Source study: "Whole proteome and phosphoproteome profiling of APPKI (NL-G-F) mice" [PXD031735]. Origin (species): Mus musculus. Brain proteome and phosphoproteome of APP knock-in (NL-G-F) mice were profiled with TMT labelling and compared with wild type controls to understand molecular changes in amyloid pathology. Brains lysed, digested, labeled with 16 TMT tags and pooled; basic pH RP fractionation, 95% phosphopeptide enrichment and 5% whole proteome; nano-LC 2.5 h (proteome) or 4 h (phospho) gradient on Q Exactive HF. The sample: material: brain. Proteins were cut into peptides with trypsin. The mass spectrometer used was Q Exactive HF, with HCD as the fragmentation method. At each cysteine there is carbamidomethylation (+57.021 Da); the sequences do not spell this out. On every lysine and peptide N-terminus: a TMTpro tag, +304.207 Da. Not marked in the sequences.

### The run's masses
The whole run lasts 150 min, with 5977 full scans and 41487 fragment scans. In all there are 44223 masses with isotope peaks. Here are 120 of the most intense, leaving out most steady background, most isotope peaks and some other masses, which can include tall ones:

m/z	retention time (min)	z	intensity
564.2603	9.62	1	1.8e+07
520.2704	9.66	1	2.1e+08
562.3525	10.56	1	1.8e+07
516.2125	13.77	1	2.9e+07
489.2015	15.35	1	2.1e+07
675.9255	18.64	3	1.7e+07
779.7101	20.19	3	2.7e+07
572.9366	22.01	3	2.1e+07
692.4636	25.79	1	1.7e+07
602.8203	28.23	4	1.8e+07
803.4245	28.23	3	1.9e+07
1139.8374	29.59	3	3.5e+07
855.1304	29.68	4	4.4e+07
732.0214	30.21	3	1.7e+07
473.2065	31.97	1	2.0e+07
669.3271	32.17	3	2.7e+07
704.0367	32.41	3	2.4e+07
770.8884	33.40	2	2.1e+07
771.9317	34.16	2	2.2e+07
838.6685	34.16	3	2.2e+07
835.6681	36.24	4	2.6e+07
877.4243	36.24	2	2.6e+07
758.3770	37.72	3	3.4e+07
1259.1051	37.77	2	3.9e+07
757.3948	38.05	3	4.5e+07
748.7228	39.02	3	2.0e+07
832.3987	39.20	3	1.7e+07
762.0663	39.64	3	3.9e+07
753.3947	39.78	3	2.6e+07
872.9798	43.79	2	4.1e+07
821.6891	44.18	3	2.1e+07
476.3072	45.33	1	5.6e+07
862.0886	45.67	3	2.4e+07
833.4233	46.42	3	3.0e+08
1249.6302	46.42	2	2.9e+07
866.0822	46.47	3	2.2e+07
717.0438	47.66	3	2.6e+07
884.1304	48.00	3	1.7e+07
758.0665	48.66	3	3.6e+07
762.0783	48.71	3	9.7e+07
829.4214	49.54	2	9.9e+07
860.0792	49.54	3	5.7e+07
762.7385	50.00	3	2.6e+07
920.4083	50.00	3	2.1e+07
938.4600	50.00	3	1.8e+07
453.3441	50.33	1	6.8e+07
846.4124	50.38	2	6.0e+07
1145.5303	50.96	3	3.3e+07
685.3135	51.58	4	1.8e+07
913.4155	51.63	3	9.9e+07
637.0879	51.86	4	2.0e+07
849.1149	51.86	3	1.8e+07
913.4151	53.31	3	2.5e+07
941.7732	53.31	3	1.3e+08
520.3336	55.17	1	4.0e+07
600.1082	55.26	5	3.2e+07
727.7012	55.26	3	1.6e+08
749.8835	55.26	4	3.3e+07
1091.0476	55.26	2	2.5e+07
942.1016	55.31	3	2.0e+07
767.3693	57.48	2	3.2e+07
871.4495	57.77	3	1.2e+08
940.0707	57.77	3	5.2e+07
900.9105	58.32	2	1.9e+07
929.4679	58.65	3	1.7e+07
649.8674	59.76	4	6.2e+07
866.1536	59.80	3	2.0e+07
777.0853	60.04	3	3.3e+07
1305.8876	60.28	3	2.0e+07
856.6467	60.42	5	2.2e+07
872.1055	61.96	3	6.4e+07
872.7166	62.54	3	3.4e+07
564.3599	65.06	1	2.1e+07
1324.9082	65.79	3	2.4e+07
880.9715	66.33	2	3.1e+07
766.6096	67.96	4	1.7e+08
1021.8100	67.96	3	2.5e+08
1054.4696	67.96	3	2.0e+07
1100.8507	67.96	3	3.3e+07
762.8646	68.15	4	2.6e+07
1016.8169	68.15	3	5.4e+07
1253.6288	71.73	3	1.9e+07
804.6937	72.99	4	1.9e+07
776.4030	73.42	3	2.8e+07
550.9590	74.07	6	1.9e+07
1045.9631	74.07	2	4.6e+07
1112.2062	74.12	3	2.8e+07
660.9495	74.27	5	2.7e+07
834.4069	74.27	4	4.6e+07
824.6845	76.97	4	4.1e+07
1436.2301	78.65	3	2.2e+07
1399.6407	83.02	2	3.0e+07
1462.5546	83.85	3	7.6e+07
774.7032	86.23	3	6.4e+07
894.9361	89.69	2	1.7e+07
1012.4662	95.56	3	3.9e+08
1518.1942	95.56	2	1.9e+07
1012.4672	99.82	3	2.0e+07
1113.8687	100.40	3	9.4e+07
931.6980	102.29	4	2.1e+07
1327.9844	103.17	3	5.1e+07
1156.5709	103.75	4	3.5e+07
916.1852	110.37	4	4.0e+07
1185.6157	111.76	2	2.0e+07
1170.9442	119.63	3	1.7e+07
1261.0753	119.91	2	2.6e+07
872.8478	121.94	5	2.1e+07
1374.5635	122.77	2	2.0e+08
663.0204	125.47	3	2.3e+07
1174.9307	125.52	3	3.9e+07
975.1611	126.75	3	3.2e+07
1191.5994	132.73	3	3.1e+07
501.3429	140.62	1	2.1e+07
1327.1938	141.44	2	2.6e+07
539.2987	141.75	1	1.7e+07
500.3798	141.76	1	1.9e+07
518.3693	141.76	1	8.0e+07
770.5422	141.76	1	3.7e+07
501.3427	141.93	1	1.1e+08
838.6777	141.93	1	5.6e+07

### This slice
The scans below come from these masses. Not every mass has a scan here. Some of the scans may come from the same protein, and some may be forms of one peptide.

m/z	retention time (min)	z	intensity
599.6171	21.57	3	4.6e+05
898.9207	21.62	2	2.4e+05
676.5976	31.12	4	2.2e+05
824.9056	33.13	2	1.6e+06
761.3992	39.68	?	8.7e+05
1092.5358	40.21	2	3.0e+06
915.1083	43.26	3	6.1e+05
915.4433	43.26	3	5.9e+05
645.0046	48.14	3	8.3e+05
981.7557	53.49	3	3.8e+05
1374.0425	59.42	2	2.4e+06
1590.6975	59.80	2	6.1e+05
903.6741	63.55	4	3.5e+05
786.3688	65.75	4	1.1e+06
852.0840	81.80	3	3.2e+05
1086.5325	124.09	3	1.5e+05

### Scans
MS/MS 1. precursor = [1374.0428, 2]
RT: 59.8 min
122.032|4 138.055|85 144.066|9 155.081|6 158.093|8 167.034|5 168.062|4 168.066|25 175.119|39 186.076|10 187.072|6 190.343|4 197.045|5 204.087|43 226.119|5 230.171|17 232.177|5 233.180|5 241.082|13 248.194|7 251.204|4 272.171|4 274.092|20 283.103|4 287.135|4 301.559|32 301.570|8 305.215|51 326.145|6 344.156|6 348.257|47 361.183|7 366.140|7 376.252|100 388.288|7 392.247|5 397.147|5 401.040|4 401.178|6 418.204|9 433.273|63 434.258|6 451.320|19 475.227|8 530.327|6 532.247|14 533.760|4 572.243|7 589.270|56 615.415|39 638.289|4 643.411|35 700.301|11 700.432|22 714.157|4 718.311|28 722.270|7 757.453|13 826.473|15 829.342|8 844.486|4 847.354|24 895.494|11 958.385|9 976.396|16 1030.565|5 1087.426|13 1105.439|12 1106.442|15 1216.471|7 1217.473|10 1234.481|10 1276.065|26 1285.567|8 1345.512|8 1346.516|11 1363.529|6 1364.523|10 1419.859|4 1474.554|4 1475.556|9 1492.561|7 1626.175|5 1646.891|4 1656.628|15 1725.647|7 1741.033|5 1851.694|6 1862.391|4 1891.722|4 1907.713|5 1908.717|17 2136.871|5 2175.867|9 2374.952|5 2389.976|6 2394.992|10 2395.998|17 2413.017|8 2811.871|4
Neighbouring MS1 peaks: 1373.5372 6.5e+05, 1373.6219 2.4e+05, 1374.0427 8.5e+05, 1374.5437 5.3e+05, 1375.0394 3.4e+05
Explained peaks: y1 +R (175.12), y3 +GE (361.18), y4 +G (418.20), y5 +G (475.23), y6 +G (532.25), y7 +G (589.27), y8 +E (718.31), y9 +E (847.35), y10 +E (976.40), y11 +E (1105.44), y12 +E (1234.48), y13 +E (1363.53), y14 +E (1492.56), b1 +A (376.25), b2 +G (433.27), b3 +P (530.33), b4 +L (643.41), b5 +G (700.43), b6 +G (757.45), b7 +S (844.49), y1-NH3 (158.09), y2-NH3 (287.14), y3-NH3 (344.16), y4-NH3 (401.18), y7-NH3 (572.24), y8-H2O (700.30), y9-H2O (829.34), y10-H2O (958.39), y11-H2O (1087.43), y12-H2O (1216.47), y13-H2O (1345.51), y14-H2O (1474.55), b7-H2O (826.47), a1 (348.26), a4 (615.42), GP internal (155.08), EG internal (187.07), whole tag (305.22), y11 13C (1106.44), y12-H2O 13C (1217.47), y13-H2O 13C (1346.52), y13 13C (1364.52), y14-H2O 13C (1475.56)
Interpretation: AGPLGGSS[Phospho]Y[Phospho]EEEEEEEGGGGGER selected as M+1
How sure: 0.80
Next best: AGPLGGS[Phospho]S[Phospho]YEEEEEEEGGGGGER selected as M+1, probability 0.10; AGPLGGS[Phospho]SY[Phospho]EEEEEEEGGGGGER selected as M+1, probability 0.05
Source protein: Nectin-1 (Nectin1, Q9JKF6)

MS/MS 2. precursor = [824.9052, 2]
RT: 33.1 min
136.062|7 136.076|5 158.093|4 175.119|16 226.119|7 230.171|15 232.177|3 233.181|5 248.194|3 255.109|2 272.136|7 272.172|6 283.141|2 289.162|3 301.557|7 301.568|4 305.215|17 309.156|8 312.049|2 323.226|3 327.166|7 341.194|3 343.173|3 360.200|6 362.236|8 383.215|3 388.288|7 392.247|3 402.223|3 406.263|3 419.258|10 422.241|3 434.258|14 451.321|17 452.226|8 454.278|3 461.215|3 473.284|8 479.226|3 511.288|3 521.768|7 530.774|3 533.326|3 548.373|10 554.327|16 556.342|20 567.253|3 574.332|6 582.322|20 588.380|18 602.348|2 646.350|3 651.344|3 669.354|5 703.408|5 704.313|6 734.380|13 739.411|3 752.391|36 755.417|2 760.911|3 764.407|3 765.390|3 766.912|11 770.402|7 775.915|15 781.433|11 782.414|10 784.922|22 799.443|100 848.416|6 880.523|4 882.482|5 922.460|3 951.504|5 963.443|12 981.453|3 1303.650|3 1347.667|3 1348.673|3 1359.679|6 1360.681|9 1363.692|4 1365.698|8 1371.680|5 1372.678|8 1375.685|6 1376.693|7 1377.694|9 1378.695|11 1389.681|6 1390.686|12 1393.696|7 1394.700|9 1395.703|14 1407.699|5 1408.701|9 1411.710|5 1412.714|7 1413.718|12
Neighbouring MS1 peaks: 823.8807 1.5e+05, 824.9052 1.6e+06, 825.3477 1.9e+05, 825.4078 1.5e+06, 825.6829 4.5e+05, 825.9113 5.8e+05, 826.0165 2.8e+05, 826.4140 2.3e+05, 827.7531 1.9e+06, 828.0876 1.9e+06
Explained peaks: y1 +R (175.12), y2 +N (289.16), y3 +A (360.20), y4 +L (473.28), y5 +T (574.33), y7 +PQ (799.44), b1 +G (362.24), b2 +G (419.26), b3 +Y (582.32), b4 +S (669.35), y1-NH3 (158.09), y2-NH3 (272.14), y3-NH3 (343.17), y7-H2O (781.43), y7-NH3 (782.41), y8-H3PO4 (882.48), b4-H2O (651.34), b5-H3PO4 (752.39), a3 (554.33), p-H3PO4++ (775.92), PQT-H2O internal (309.16), PQT internal (327.17), PQTLA internal (511.29), Imm-Y (136.08), whole tag (305.22)
Interpretation: GGYST[Phospho]PQTLANR
How sure: 0.99
Source protein: Calcium-activated potassium channel subunit alpha-1 (Kcnma1, Q08460)

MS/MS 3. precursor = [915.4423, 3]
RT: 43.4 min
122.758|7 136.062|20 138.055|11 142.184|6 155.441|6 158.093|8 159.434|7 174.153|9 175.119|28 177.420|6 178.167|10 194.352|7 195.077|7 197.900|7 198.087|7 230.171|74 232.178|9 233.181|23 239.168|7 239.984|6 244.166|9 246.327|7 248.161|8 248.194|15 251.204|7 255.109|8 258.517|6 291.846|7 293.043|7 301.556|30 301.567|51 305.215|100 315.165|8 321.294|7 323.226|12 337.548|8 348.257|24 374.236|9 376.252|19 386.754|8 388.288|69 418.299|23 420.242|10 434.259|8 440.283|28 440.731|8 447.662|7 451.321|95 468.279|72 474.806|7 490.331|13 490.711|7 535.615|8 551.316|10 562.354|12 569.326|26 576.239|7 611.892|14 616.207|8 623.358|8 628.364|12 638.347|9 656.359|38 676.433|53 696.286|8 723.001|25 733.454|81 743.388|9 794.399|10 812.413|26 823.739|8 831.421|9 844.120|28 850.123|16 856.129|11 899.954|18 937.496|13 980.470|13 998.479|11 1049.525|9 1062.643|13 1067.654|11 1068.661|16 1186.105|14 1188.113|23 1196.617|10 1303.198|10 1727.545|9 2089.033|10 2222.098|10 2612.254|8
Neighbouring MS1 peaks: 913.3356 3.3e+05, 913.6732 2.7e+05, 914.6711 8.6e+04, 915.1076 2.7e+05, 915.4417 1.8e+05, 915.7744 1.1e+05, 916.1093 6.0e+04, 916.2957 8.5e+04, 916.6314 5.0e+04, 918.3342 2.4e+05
Explained peaks: y1 +K (451.32), y3 +PQ (676.43), y4 +G (733.45), y6++ +GK (611.89), b1 +Y (468.28), b2 +T (569.33), b3 +S (656.36), b4 +S (743.39), y2-NH3 (562.35), b2-H2O (551.32), b3-H2O (638.35), b5-H3PO4 (812.41), b7-H3PO4 (998.48), a1 (440.28), a3 (628.36), whole tag (305.22)
Interpretation: YTSSS[Phospho]ADS[Phospho]EEGKGPQK selected as M+1
How sure: 0.95
Source protein: Teneurin-4 (Tenm4, Q3UHK6)

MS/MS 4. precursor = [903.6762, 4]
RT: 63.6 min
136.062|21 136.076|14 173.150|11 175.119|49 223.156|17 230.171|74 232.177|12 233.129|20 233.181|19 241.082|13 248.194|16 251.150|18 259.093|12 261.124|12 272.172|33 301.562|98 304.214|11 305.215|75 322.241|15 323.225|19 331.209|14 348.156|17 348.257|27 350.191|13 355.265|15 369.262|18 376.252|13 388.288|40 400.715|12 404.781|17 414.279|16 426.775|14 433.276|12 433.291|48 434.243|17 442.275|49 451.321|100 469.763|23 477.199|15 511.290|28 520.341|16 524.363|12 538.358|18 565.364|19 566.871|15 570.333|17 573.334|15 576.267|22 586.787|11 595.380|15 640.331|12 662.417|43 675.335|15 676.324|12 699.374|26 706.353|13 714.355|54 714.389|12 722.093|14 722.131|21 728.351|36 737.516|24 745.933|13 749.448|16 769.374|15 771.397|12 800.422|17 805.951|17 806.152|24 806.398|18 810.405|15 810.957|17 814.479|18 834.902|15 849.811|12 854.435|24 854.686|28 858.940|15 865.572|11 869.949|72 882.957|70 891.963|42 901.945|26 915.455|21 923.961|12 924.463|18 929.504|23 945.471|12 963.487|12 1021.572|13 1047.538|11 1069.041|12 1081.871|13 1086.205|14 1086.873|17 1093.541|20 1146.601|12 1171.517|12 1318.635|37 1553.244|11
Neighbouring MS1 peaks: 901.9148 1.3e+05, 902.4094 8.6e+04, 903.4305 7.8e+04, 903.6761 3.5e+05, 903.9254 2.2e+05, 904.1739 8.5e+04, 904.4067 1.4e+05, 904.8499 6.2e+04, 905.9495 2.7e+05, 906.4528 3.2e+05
Explained peaks: y1 +K (451.32), y2++ +R (304.21), y8 (1021.57), y8++ (511.29), y10++ +EE (640.33), y12++ +EE (769.37), b1 +K (737.52), b1++ (369.26), b2++ +A (404.78), b3 +G (865.57), b3++ (433.29), b5++ +PL (538.36), b6++ +G (566.87), b7++ +G (595.38), b10-H2O++ (834.90), b12-H3PO4++ (923.96), Imm-Y (136.08), whole tag (305.22), b12-H3PO4++ 13C (924.46)
Interpretation: KAGPLGGSS[Phospho]Y[Phospho]EEEEEEEGGGGGERK selected as M+1
How sure: 0.35
Next best: KAGPLGGS[Phospho]S[Phospho]YEEEEEEEGGGGGERK selected as M+1, probability 0.35; KAGPLGGS[Phospho]SY[Phospho]EEEEEEEGGGGGERK selected as M+1, probability 0.30
Source protein: Nectin-1 (Nectin1, Q9JKF6)

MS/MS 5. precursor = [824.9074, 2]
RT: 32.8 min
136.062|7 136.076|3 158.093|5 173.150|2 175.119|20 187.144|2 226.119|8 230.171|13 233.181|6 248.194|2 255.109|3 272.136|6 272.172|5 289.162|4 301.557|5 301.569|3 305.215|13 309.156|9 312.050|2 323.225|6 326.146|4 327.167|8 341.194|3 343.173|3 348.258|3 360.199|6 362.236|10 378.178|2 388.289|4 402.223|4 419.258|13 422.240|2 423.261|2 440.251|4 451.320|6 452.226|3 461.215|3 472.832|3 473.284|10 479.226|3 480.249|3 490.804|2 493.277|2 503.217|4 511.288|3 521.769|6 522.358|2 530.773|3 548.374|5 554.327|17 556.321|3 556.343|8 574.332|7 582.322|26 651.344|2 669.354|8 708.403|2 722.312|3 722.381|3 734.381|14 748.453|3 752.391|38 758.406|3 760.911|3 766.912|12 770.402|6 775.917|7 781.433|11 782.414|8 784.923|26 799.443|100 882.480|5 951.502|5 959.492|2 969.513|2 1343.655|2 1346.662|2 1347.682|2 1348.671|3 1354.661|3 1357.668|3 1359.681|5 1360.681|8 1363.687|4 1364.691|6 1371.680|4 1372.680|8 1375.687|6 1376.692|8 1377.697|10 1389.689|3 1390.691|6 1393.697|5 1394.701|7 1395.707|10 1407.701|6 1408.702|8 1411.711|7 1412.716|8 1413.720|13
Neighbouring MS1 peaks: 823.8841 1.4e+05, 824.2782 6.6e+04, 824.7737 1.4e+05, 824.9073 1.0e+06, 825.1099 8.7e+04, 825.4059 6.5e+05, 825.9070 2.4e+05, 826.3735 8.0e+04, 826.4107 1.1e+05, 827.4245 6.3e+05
The same precursor as scan 2 and at about the same time. The peaks in common include scan 2's b3, b4, y1, y2, y3, y4, y5 and y7.
Explained peaks: y1 +R (175.12), y2 +N (289.16), y3 +A (360.20), y4 +L (473.28), y5 +T (574.33), y7 +PQ (799.44), b1 +G (362.24), b2 +G (419.26), b3 +Y (582.32), b4 +S (669.35), y1-NH3 (158.09), y2-NH3 (272.14), y3-NH3 (343.17), y5-H2O (556.32), y7-H2O (781.43), y7-NH3 (782.41), y8-H3PO4 (882.48), y9-H3PO4 (969.51), b4-H2O (651.34), b5-H3PO4 (752.39), a3 (554.33), p-H3PO4++ (775.92), PQ internal (226.12), PQT-H2O internal (309.16), PQT internal (327.17), PQTL internal (440.25), PQTLA internal (511.29), Imm-Y (136.08), whole tag (305.22)
Interpretation: GGYST[Phospho]PQTLANR
How sure: 0.99
Source protein: Calcium-activated potassium channel subunit alpha-1 (Kcnma1, Q08460)

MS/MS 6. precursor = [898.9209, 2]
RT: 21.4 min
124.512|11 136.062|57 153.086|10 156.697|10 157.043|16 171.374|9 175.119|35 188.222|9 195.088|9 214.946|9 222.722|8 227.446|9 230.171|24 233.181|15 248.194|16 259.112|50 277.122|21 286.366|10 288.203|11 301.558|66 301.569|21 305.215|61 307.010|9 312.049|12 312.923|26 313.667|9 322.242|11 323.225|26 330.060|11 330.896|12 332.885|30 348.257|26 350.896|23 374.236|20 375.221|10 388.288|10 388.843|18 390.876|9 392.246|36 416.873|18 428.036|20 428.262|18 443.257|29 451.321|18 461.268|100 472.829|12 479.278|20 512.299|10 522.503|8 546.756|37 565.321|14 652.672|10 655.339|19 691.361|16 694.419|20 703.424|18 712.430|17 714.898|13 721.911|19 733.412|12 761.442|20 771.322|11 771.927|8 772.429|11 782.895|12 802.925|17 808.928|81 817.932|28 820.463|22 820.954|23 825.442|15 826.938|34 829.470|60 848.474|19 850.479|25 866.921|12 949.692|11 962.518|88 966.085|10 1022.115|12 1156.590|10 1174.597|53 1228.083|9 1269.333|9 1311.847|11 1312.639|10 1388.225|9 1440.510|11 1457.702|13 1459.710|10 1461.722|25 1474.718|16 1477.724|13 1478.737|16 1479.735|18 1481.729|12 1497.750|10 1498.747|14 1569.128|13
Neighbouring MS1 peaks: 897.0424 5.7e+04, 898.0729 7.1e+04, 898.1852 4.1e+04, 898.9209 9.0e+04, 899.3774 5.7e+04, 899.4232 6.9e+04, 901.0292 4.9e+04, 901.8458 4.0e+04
Explained peaks: y1 +R (175.12), y2 +L (288.20), y7 (825.44), b1 +S (392.25), b2 +S (479.28), b4 +PD (691.36), y4-CH4SO (428.26), y5-CH4SO (565.32), y7-CH4SO (761.44), b2-H2O (461.27), p-CH4SO++ (866.92), whole tag (305.22)
Interpretation: SSPDNS[Phospho]PVHGM[Oxidation]LR
How sure: 0.90
Source protein: Calcium-activated potassium channel subunit alpha-1 (Kcnma1, Q08460)

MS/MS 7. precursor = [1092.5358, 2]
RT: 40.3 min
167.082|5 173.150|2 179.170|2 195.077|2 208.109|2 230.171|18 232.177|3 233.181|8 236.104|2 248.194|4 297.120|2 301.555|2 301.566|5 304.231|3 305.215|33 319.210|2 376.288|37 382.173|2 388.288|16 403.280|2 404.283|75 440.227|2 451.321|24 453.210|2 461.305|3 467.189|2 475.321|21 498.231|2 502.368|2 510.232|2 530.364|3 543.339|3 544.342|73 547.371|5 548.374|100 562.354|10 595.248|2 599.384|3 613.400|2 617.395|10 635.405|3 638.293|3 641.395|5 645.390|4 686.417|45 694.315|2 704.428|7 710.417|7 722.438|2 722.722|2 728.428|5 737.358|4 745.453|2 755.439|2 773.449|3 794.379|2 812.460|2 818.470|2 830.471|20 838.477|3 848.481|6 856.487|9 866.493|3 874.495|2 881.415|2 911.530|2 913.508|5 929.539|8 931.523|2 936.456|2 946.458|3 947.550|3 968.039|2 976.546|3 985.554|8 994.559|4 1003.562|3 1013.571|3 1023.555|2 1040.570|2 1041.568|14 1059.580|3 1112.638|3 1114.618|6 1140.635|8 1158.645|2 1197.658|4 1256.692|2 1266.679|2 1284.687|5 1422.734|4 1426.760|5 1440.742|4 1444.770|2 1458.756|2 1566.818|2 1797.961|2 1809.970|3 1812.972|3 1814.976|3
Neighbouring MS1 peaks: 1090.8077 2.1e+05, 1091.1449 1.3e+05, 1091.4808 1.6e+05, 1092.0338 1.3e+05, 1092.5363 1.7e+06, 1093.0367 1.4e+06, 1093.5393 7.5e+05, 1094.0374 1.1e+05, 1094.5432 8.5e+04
Explained peaks: y1 +K (451.32), y2 +P (548.37), y6 (946.46), b1 +V (404.28), b2 +A (475.32), y2-H2O (530.36), y3-H3PO4 (617.40), y4-H3PO4 (704.43), y6-H3PO4 (848.48), y7-H3PO4 (947.55), y12-H3PO4 (1444.77), b3-H3PO4 (544.34), b4-H3PO4 (641.40), b5-H3PO4 (728.43), b6-H3PO4 (856.49), b6-H2O (936.46), b7-H3PO4 (913.51), b8-H3PO4 (1041.57), b9-H3PO4 (1140.64), b10-H3PO4 (1197.66), b11-H3PO4 (1284.69), a1 (376.29), PSQGQ internal (498.23), whole tag (305.22)
Interpretation: VAS[Phospho]PSQGQVGSSS[Phospho]PK
How sure: 0.40
Next best: VAS[Phospho]PSQGQVGSS[Phospho]SPK, probability 0.30; VAS[Phospho]PSQGQVGS[Phospho]SSPK, probability 0.25
Source protein: Plakophilin-4 (Pkp4, Q68FH0)

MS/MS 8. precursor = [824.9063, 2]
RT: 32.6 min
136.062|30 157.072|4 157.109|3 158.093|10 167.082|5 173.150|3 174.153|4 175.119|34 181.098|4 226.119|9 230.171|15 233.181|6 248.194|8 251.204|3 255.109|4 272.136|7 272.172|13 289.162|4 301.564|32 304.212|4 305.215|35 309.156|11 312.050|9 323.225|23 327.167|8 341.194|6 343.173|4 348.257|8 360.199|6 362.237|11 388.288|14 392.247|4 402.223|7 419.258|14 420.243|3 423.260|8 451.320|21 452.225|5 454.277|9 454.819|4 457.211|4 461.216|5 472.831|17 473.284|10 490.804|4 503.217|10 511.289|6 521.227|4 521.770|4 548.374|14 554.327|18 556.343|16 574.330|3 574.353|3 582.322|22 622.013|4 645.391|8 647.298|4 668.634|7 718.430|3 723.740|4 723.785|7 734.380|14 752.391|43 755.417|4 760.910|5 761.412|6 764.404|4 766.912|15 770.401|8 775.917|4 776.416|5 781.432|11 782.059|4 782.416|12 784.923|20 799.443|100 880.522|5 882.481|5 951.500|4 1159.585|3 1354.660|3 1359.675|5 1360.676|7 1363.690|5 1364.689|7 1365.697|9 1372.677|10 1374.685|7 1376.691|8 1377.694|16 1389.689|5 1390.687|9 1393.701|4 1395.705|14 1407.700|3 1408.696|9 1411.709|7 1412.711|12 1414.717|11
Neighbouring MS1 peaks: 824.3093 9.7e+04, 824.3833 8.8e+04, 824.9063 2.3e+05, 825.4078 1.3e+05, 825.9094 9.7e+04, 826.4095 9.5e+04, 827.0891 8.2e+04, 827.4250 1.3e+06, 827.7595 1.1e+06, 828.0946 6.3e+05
Same precursor as scan 2. Shared peaks include scan 2's b2, b3, y1, y2, y3, y4, y5 and y7.
Explained peaks: y1 +R (175.12), y2 +N (289.16), y3 +A (360.20), y4 +L (473.28), y5 +T (574.33), y7 +PQ (799.44), b1 +G (362.24), b2 +G (419.26), b3 +Y (582.32), y1-H2O (157.11), y1-NH3 (158.09), y2-NH3 (272.14), y3-NH3 (343.17), y7-H2O (781.43), y7-NH3 (782.42), y8-H3PO4 (882.48), b5-H3PO4 (752.39), a3 (554.33), p-H3PO4++ (775.92), PQT-H2O internal (309.16), PQT internal (327.17), PQTLA internal (511.29), whole tag (305.22), p-H3PO4++ 13C (776.42)
Interpretation: GGYST[Phospho]PQTLANR
How sure: 0.95
Source protein: Calcium-activated potassium channel subunit alpha-1 (Kcnma1, Q08460)

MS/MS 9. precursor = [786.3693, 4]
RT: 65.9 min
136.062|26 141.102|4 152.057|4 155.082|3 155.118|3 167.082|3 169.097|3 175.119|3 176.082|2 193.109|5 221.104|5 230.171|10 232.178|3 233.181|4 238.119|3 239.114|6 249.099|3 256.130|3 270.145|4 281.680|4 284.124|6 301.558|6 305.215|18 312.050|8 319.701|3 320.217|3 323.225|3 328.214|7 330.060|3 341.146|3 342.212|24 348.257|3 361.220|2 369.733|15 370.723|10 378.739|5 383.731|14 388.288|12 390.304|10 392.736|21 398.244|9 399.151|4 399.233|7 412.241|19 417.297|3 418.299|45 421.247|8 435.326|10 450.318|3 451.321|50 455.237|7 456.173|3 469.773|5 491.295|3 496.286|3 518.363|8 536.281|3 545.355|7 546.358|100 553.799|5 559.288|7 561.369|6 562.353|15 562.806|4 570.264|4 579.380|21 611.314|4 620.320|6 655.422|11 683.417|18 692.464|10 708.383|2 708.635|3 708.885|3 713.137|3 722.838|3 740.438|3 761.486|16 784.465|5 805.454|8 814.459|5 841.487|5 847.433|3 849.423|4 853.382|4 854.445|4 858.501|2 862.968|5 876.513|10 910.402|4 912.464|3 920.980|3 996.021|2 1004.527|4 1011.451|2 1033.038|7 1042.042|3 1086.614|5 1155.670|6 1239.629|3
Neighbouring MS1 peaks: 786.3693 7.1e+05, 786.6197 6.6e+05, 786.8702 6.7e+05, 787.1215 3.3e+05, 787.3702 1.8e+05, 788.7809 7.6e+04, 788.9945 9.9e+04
Explained peaks: y1 +K (451.32), y2 +Q (579.38), y3 +I (692.46), b1 +L (418.30), b2 +Q (546.36), b3 +H (683.42), b3++ (342.21), b4 +T (784.47), b4++ (392.74), b5 +G (841.49), b5++ (421.25), b6++ +P (469.77), b8++ +AD (562.81), b9 +D (1239.63), b9++ (620.32), y2-H2O (561.37), y2-NH3 (562.35), y2-NH3++ (281.68), y4-H3PO4 (761.49), y5-H3PO4 (876.51), b4-H2O++ (383.73), b5-H2O++ (412.24), b7-H2O++ (496.29), b8-H2O++ (553.80), b9-H2O++ (611.31), b14-H3PO4++ (847.43), a1 (390.30), a2 (518.36), a3 (655.42), PA-CO internal (141.10), GP internal (155.08), PA internal (169.10), HT-H2O internal (221.10), TGP-H2O internal (238.12), HT internal (239.11), TGP internal (256.13), PAD internal (284.12), GPAD internal (341.15), PADD internal (399.15), PADDG internal (456.17), whole tag (305.22)
Interpretation: LQHTGPADDGATRS[Phospho]PS[Phospho]IDS[Phospho]IQK
How sure: 0.75
Next best: LQHTGPADDGAT[Phospho]RS[Phospho]PSIDS[Phospho]IQK, probability 0.10; LQHTGPADDGAT[Phospho]RSPS[Phospho]IDS[Phospho]IQK, probability 0.10
Source protein: Plakophilin-4 (Pkp4, Q68FH0)

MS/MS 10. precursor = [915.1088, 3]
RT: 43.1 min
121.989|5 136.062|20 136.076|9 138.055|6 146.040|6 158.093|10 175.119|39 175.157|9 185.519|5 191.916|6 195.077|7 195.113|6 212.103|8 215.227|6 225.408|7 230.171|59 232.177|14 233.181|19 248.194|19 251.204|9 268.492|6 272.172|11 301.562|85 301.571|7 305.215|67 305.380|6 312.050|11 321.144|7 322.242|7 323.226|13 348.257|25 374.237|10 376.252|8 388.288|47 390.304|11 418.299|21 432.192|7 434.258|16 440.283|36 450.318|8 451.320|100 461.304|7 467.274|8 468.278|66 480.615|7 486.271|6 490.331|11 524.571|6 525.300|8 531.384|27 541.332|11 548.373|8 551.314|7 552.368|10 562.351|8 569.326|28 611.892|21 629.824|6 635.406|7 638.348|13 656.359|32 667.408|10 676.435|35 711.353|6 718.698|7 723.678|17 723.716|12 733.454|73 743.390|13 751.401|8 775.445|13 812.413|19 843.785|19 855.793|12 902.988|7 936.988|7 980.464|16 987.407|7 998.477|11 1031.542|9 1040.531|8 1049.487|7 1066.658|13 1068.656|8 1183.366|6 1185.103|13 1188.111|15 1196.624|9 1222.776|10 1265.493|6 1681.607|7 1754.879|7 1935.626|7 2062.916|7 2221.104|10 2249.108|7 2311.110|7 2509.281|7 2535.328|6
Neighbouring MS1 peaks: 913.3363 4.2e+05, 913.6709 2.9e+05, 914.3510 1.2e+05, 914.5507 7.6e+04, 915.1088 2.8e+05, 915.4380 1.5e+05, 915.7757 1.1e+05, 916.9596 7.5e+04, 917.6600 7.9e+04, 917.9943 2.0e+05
Explained peaks: y1 +K (451.32), y3 +PQ (676.44), y4 +G (733.45), y6 +GK (1222.78), y6++ (611.89), b1 +Y (468.28), b2 +T (569.33), b3 +S (656.36), b4 +S (743.39), y2-NH3 (562.35), y7-H2O++ (667.41), y9-H3PO4++ (775.45), b2-H2O (551.31), b3-H2O (638.35), b5-H3PO4 (812.41), b7-H3PO4 (998.48), a1 (440.28), a2 (541.33), Imm-Y (136.08), whole tag (305.22)
Interpretation: YTSSS[Phospho]ADS[Phospho]EEGKGPQK
How sure: 0.98
Source protein: Teneurin-4 (Tenm4, Q3UHK6)

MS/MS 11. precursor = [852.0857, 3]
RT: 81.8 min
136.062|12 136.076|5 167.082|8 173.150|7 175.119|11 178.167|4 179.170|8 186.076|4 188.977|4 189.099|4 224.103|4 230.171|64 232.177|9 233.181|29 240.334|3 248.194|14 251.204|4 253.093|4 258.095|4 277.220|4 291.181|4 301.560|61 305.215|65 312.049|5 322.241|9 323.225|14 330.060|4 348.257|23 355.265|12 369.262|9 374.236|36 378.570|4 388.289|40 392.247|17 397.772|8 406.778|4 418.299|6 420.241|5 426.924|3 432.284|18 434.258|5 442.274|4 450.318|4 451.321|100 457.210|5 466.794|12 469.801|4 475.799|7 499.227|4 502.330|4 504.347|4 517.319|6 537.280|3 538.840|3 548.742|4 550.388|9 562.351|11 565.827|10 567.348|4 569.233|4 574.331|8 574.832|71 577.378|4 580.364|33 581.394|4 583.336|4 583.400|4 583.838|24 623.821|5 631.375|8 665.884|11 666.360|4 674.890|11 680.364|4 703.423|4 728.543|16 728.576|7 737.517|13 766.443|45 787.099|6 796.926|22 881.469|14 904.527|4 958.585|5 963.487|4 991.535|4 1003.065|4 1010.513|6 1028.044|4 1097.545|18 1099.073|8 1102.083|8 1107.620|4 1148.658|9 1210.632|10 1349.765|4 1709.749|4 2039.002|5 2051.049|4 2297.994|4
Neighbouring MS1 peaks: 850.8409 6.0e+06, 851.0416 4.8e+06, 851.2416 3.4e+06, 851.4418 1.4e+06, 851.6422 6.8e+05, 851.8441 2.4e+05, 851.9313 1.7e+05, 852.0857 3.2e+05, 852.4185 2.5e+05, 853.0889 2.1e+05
Explained peaks: y1 +K (451.32), y2 +E (580.36), y3 +W (766.44), y4 +D (881.47), y5 +E (1010.51), y6 +S (1097.55), y7 +I (1210.63), b1 +K (737.52), b1++ (369.26), b2++ +G (397.77), y2-H2O (562.35), b3-H3PO4++ (432.28), b4-H3PO4++ (475.80), b6-H3PO4++ (623.82), b7-H3PO4++ (680.36), whole tag (305.22)
Interpretation: KGS[Phospho]ST[Phospho]DISEDWEK
How sure: 0.85
Next best: KGS[Phospho]S[Phospho]TDISEDWEK, probability 0.10
Source protein: BSD domain-containing protein 1 (Bsdc1, Q80Y55)

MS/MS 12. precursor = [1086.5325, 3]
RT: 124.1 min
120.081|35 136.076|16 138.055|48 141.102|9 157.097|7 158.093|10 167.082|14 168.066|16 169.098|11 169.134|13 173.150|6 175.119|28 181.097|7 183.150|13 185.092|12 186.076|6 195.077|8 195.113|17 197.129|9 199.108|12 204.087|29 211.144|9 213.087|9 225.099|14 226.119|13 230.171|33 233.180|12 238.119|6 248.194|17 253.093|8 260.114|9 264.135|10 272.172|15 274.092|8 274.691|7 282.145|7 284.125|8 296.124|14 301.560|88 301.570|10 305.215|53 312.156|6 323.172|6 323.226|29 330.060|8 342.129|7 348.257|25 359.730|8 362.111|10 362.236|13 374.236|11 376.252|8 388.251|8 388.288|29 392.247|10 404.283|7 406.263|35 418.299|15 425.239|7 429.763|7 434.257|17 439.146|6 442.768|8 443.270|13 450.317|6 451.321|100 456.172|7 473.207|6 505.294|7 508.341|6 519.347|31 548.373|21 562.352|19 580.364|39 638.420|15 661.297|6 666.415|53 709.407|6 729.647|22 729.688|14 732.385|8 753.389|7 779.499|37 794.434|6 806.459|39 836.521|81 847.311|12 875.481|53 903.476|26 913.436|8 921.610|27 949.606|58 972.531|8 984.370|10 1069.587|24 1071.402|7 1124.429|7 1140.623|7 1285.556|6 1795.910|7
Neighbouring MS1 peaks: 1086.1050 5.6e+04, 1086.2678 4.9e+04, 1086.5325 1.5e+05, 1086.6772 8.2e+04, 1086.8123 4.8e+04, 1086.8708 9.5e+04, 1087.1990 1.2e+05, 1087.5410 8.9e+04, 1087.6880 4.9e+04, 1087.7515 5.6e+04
Explained peaks: y1 +K (451.32), y2 +E (580.36), y3 +E (709.41), y4 +P (806.46), b1 +T (406.26), b2 +L (519.35), b3 +F (666.42), b4 +L (779.50), b5 +G (836.52), b6 +I (949.61), b13 (1795.91), y2-H2O (562.35), y5-H3PO4 (875.48), y6-H3PO4 (972.53), y7-H3PO4 (1069.59), y8-H3PO4 (1140.62), a3 (638.42), a6 (921.61), PDE internal (342.13), PPS[Phospho] internal (362.11), PDEN internal (456.17), Imm-F (120.08), whole tag (305.22)
Interpretation: TLFLGIPDENFEDHSAPPS[Phospho]PEEK
How sure: 0.99
Source protein: Mitogen-activated protein kinase kinase kinase 5 (Map3k5, O35099)

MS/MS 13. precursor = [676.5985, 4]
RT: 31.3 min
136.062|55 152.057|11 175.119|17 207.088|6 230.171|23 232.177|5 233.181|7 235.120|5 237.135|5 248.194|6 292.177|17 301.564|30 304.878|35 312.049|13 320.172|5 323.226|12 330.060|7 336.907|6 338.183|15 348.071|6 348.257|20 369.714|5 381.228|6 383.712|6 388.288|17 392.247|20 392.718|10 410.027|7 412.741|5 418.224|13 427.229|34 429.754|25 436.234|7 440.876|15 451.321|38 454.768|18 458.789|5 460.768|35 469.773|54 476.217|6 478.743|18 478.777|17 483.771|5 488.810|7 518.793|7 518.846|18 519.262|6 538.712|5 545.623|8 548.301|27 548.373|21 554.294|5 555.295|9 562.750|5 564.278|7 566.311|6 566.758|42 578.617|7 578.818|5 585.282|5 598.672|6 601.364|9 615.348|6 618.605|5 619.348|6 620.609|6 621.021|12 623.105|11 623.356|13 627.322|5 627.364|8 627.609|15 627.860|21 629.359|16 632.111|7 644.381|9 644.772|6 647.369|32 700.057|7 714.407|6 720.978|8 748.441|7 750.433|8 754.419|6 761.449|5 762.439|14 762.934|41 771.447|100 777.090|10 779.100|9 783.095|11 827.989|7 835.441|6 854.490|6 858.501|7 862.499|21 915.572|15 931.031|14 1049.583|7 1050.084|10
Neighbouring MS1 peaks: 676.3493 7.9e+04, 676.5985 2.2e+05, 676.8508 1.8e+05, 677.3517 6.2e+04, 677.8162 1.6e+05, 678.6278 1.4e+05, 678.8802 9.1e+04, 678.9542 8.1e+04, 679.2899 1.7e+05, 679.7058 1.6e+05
Explained peaks: y1 +K (451.32), y2 +P (548.37), y5 +PNR (915.57), y11++ (771.45), y12++ +I (827.99), b1 +S (392.25), y10-NH3++ (714.41), y11-H2O++ (762.44), y11-NH3++ (762.93), y13-H3PO4++ (862.50), y14-H3PO4++ (931.03), b3-H3PO4 (548.30), b4-H3PO4 (647.37), b5-H3PO4++ (392.72), b6-H3PO4++ (476.22), PSTANR internal (627.32)
Interpretation: SSS[Phospho]VHS[Phospho]IPSTANRPNRPK
How sure: 0.45
Next best: SS[Phospho]SVHS[Phospho]IPSTANRPNRPK, probability 0.45
Source protein: Calcium-activated potassium channel subunit alpha-1 (Kcnma1, Q08460)

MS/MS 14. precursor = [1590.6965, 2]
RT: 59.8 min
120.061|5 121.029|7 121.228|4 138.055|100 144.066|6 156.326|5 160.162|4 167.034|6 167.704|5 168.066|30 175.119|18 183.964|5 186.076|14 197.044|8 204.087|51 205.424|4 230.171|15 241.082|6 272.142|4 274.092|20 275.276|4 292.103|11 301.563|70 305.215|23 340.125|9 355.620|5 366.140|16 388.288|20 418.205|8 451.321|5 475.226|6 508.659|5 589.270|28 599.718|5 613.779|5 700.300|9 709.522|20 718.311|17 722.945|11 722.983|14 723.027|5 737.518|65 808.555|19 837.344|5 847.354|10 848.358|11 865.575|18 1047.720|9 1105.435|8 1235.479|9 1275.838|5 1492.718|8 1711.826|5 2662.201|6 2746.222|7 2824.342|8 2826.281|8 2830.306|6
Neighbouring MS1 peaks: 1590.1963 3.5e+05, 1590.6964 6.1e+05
Explained peaks: y1 +R (175.12), y4 +GGE (418.21), y5 +G (475.23), y7 +GG (589.27), y8 +E (718.31), y9 +E (847.35), y11 +EE (1105.44), b1 +K (737.52), b2 +A (808.56), b3 +G (865.58), y8-H2O (700.30), a1 (709.52), whole tag (305.22), y9 13C (848.36)
Interpretation: KAGPLGGS[Phospho]SY[Phospho]EEEEEEEGGGGGER selected as M+2
How sure: 0.30
Next best: KAGPLGGSS[Phospho]Y[Phospho]EEEEEEEGGGGGER selected as M+2, probability 0.30; KAGPLGGS[Phospho]S[Phospho]YEEEEEEEGGGGGER selected as M+2, probability 0.30
Source protein: Nectin-1 (Nectin1, Q9JKF6)

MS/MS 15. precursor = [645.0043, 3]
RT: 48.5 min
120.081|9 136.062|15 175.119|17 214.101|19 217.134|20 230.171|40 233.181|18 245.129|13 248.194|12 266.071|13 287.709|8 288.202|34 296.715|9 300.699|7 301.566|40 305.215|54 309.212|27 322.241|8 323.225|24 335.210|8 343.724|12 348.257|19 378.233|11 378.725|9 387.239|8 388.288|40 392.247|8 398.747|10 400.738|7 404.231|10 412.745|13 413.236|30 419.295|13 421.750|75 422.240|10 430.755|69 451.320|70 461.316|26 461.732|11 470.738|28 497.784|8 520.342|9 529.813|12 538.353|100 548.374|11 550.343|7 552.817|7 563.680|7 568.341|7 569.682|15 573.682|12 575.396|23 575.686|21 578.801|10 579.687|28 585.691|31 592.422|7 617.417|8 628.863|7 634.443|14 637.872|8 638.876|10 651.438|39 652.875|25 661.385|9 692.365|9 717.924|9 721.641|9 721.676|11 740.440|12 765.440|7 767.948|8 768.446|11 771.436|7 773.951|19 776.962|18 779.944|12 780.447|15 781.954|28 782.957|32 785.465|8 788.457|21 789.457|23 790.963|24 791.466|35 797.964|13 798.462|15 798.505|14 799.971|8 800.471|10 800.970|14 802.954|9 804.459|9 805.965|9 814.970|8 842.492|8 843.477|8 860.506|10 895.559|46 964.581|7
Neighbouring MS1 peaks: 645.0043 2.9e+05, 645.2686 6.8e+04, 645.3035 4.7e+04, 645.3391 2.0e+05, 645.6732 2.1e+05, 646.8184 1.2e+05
Explained peaks: y1 +K (451.32), y2 +S (538.35), y3 +L (651.44), y4 +F (798.51), y5 +P (895.56), b1 +R (461.32), b2 +R (617.42), b2++ (309.21), y2-H2O (520.34), y6-H3PO4 (964.58), b2-NH3++ (300.70), b3-H3PO4++ (343.72), b4-H3PO4++ (387.24), b5-H3PO4++ (470.74), Imm-F (120.08), whole tag (305.22)
Interpretation: RRS[Phospho]SS[Phospho]PFLSK
How sure: 0.85
Next best: RRSS[Phospho]S[Phospho]PFLSK, probability 0.10
Source protein: Cyclin-dependent kinase 12 (Cdk12, Q14AX6)

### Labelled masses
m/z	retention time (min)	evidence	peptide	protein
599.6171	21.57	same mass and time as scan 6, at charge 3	SSPDNS[Phospho]PVHGM[Oxidation]LR	Kcnma1
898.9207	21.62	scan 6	SSPDNS[Phospho]PVHGM[Oxidation]LR	Kcnma1
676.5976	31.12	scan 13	SSS[Phospho]VHS[Phospho]IPSTANRPNRPK (site uncertain)	Kcnma1
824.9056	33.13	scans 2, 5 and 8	GGYST[Phospho]PQTLANR	Kcnma1
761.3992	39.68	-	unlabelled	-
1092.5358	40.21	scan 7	VAS[Phospho]PSQGQVGSSS[Phospho]PK (site uncertain)	Pkp4
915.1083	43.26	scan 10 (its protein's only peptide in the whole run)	YTSSS[Phospho]ADS[Phospho]EEGKGPQK	Tenm4 (rests on one peptide)
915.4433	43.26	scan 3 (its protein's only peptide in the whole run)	YTSSS[Phospho]ADS[Phospho]EEGKGPQK selected as M+1	Tenm4 (rests on one peptide)
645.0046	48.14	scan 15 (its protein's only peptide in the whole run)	RRS[Phospho]SS[Phospho]PFLSK (site uncertain)	Cdk12 (rests on one peptide)
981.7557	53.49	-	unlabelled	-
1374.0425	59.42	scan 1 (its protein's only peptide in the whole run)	AGPLGGSS[Phospho]Y[Phospho]EEEEEEEGGGGGER selected as M+1 (site uncertain)	Nectin1 (rests on one peptide)
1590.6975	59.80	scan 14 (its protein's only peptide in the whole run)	KAGPLGGS[Phospho]SY[Phospho]EEEEEEEGGGGGER selected as M+2 (site uncertain)	Nectin1 (rests on one peptide)
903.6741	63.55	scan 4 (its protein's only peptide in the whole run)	KAGPLGGSS[Phospho]Y[Phospho]EEEEEEEGGGGGERK selected as M+1 (site uncertain)	Nectin1 (rests on one peptide)
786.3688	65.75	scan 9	LQHTGPADDGATRS[Phospho]PS[Phospho]IDS[Phospho]IQK (site uncertain)	Pkp4
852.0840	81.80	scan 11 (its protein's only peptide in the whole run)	KGS[Phospho]ST[Phospho]DISEDWEK (site uncertain)	Bsdc1 (rests on one peptide)
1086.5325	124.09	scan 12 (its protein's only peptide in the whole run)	TLFLGIPDENFEDHSAPPS[Phospho]PEEK	Map3k5 (rests on one peptide)

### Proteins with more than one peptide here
- Scans 1, 4 and 14: 3 peptides of Nectin-1 (Nectin1, Q9JKF6). These scans cover residues 426-450 of its 515 residues.
- Scans 2, 5, 6, 8 and 13: 3 peptides of Calcium-activated potassium channel subunit alpha-1 (Kcnma1, Q08460). These scans cover residues 923-935, 1057-1068 and 1176-1193 of its 1209 residues.
- Scans 7 and 9: 2 peptides of Plakophilin-4 (Pkp4, Q68FH0). These scans cover residues 324-338 and 496-517 of its 1190 residues.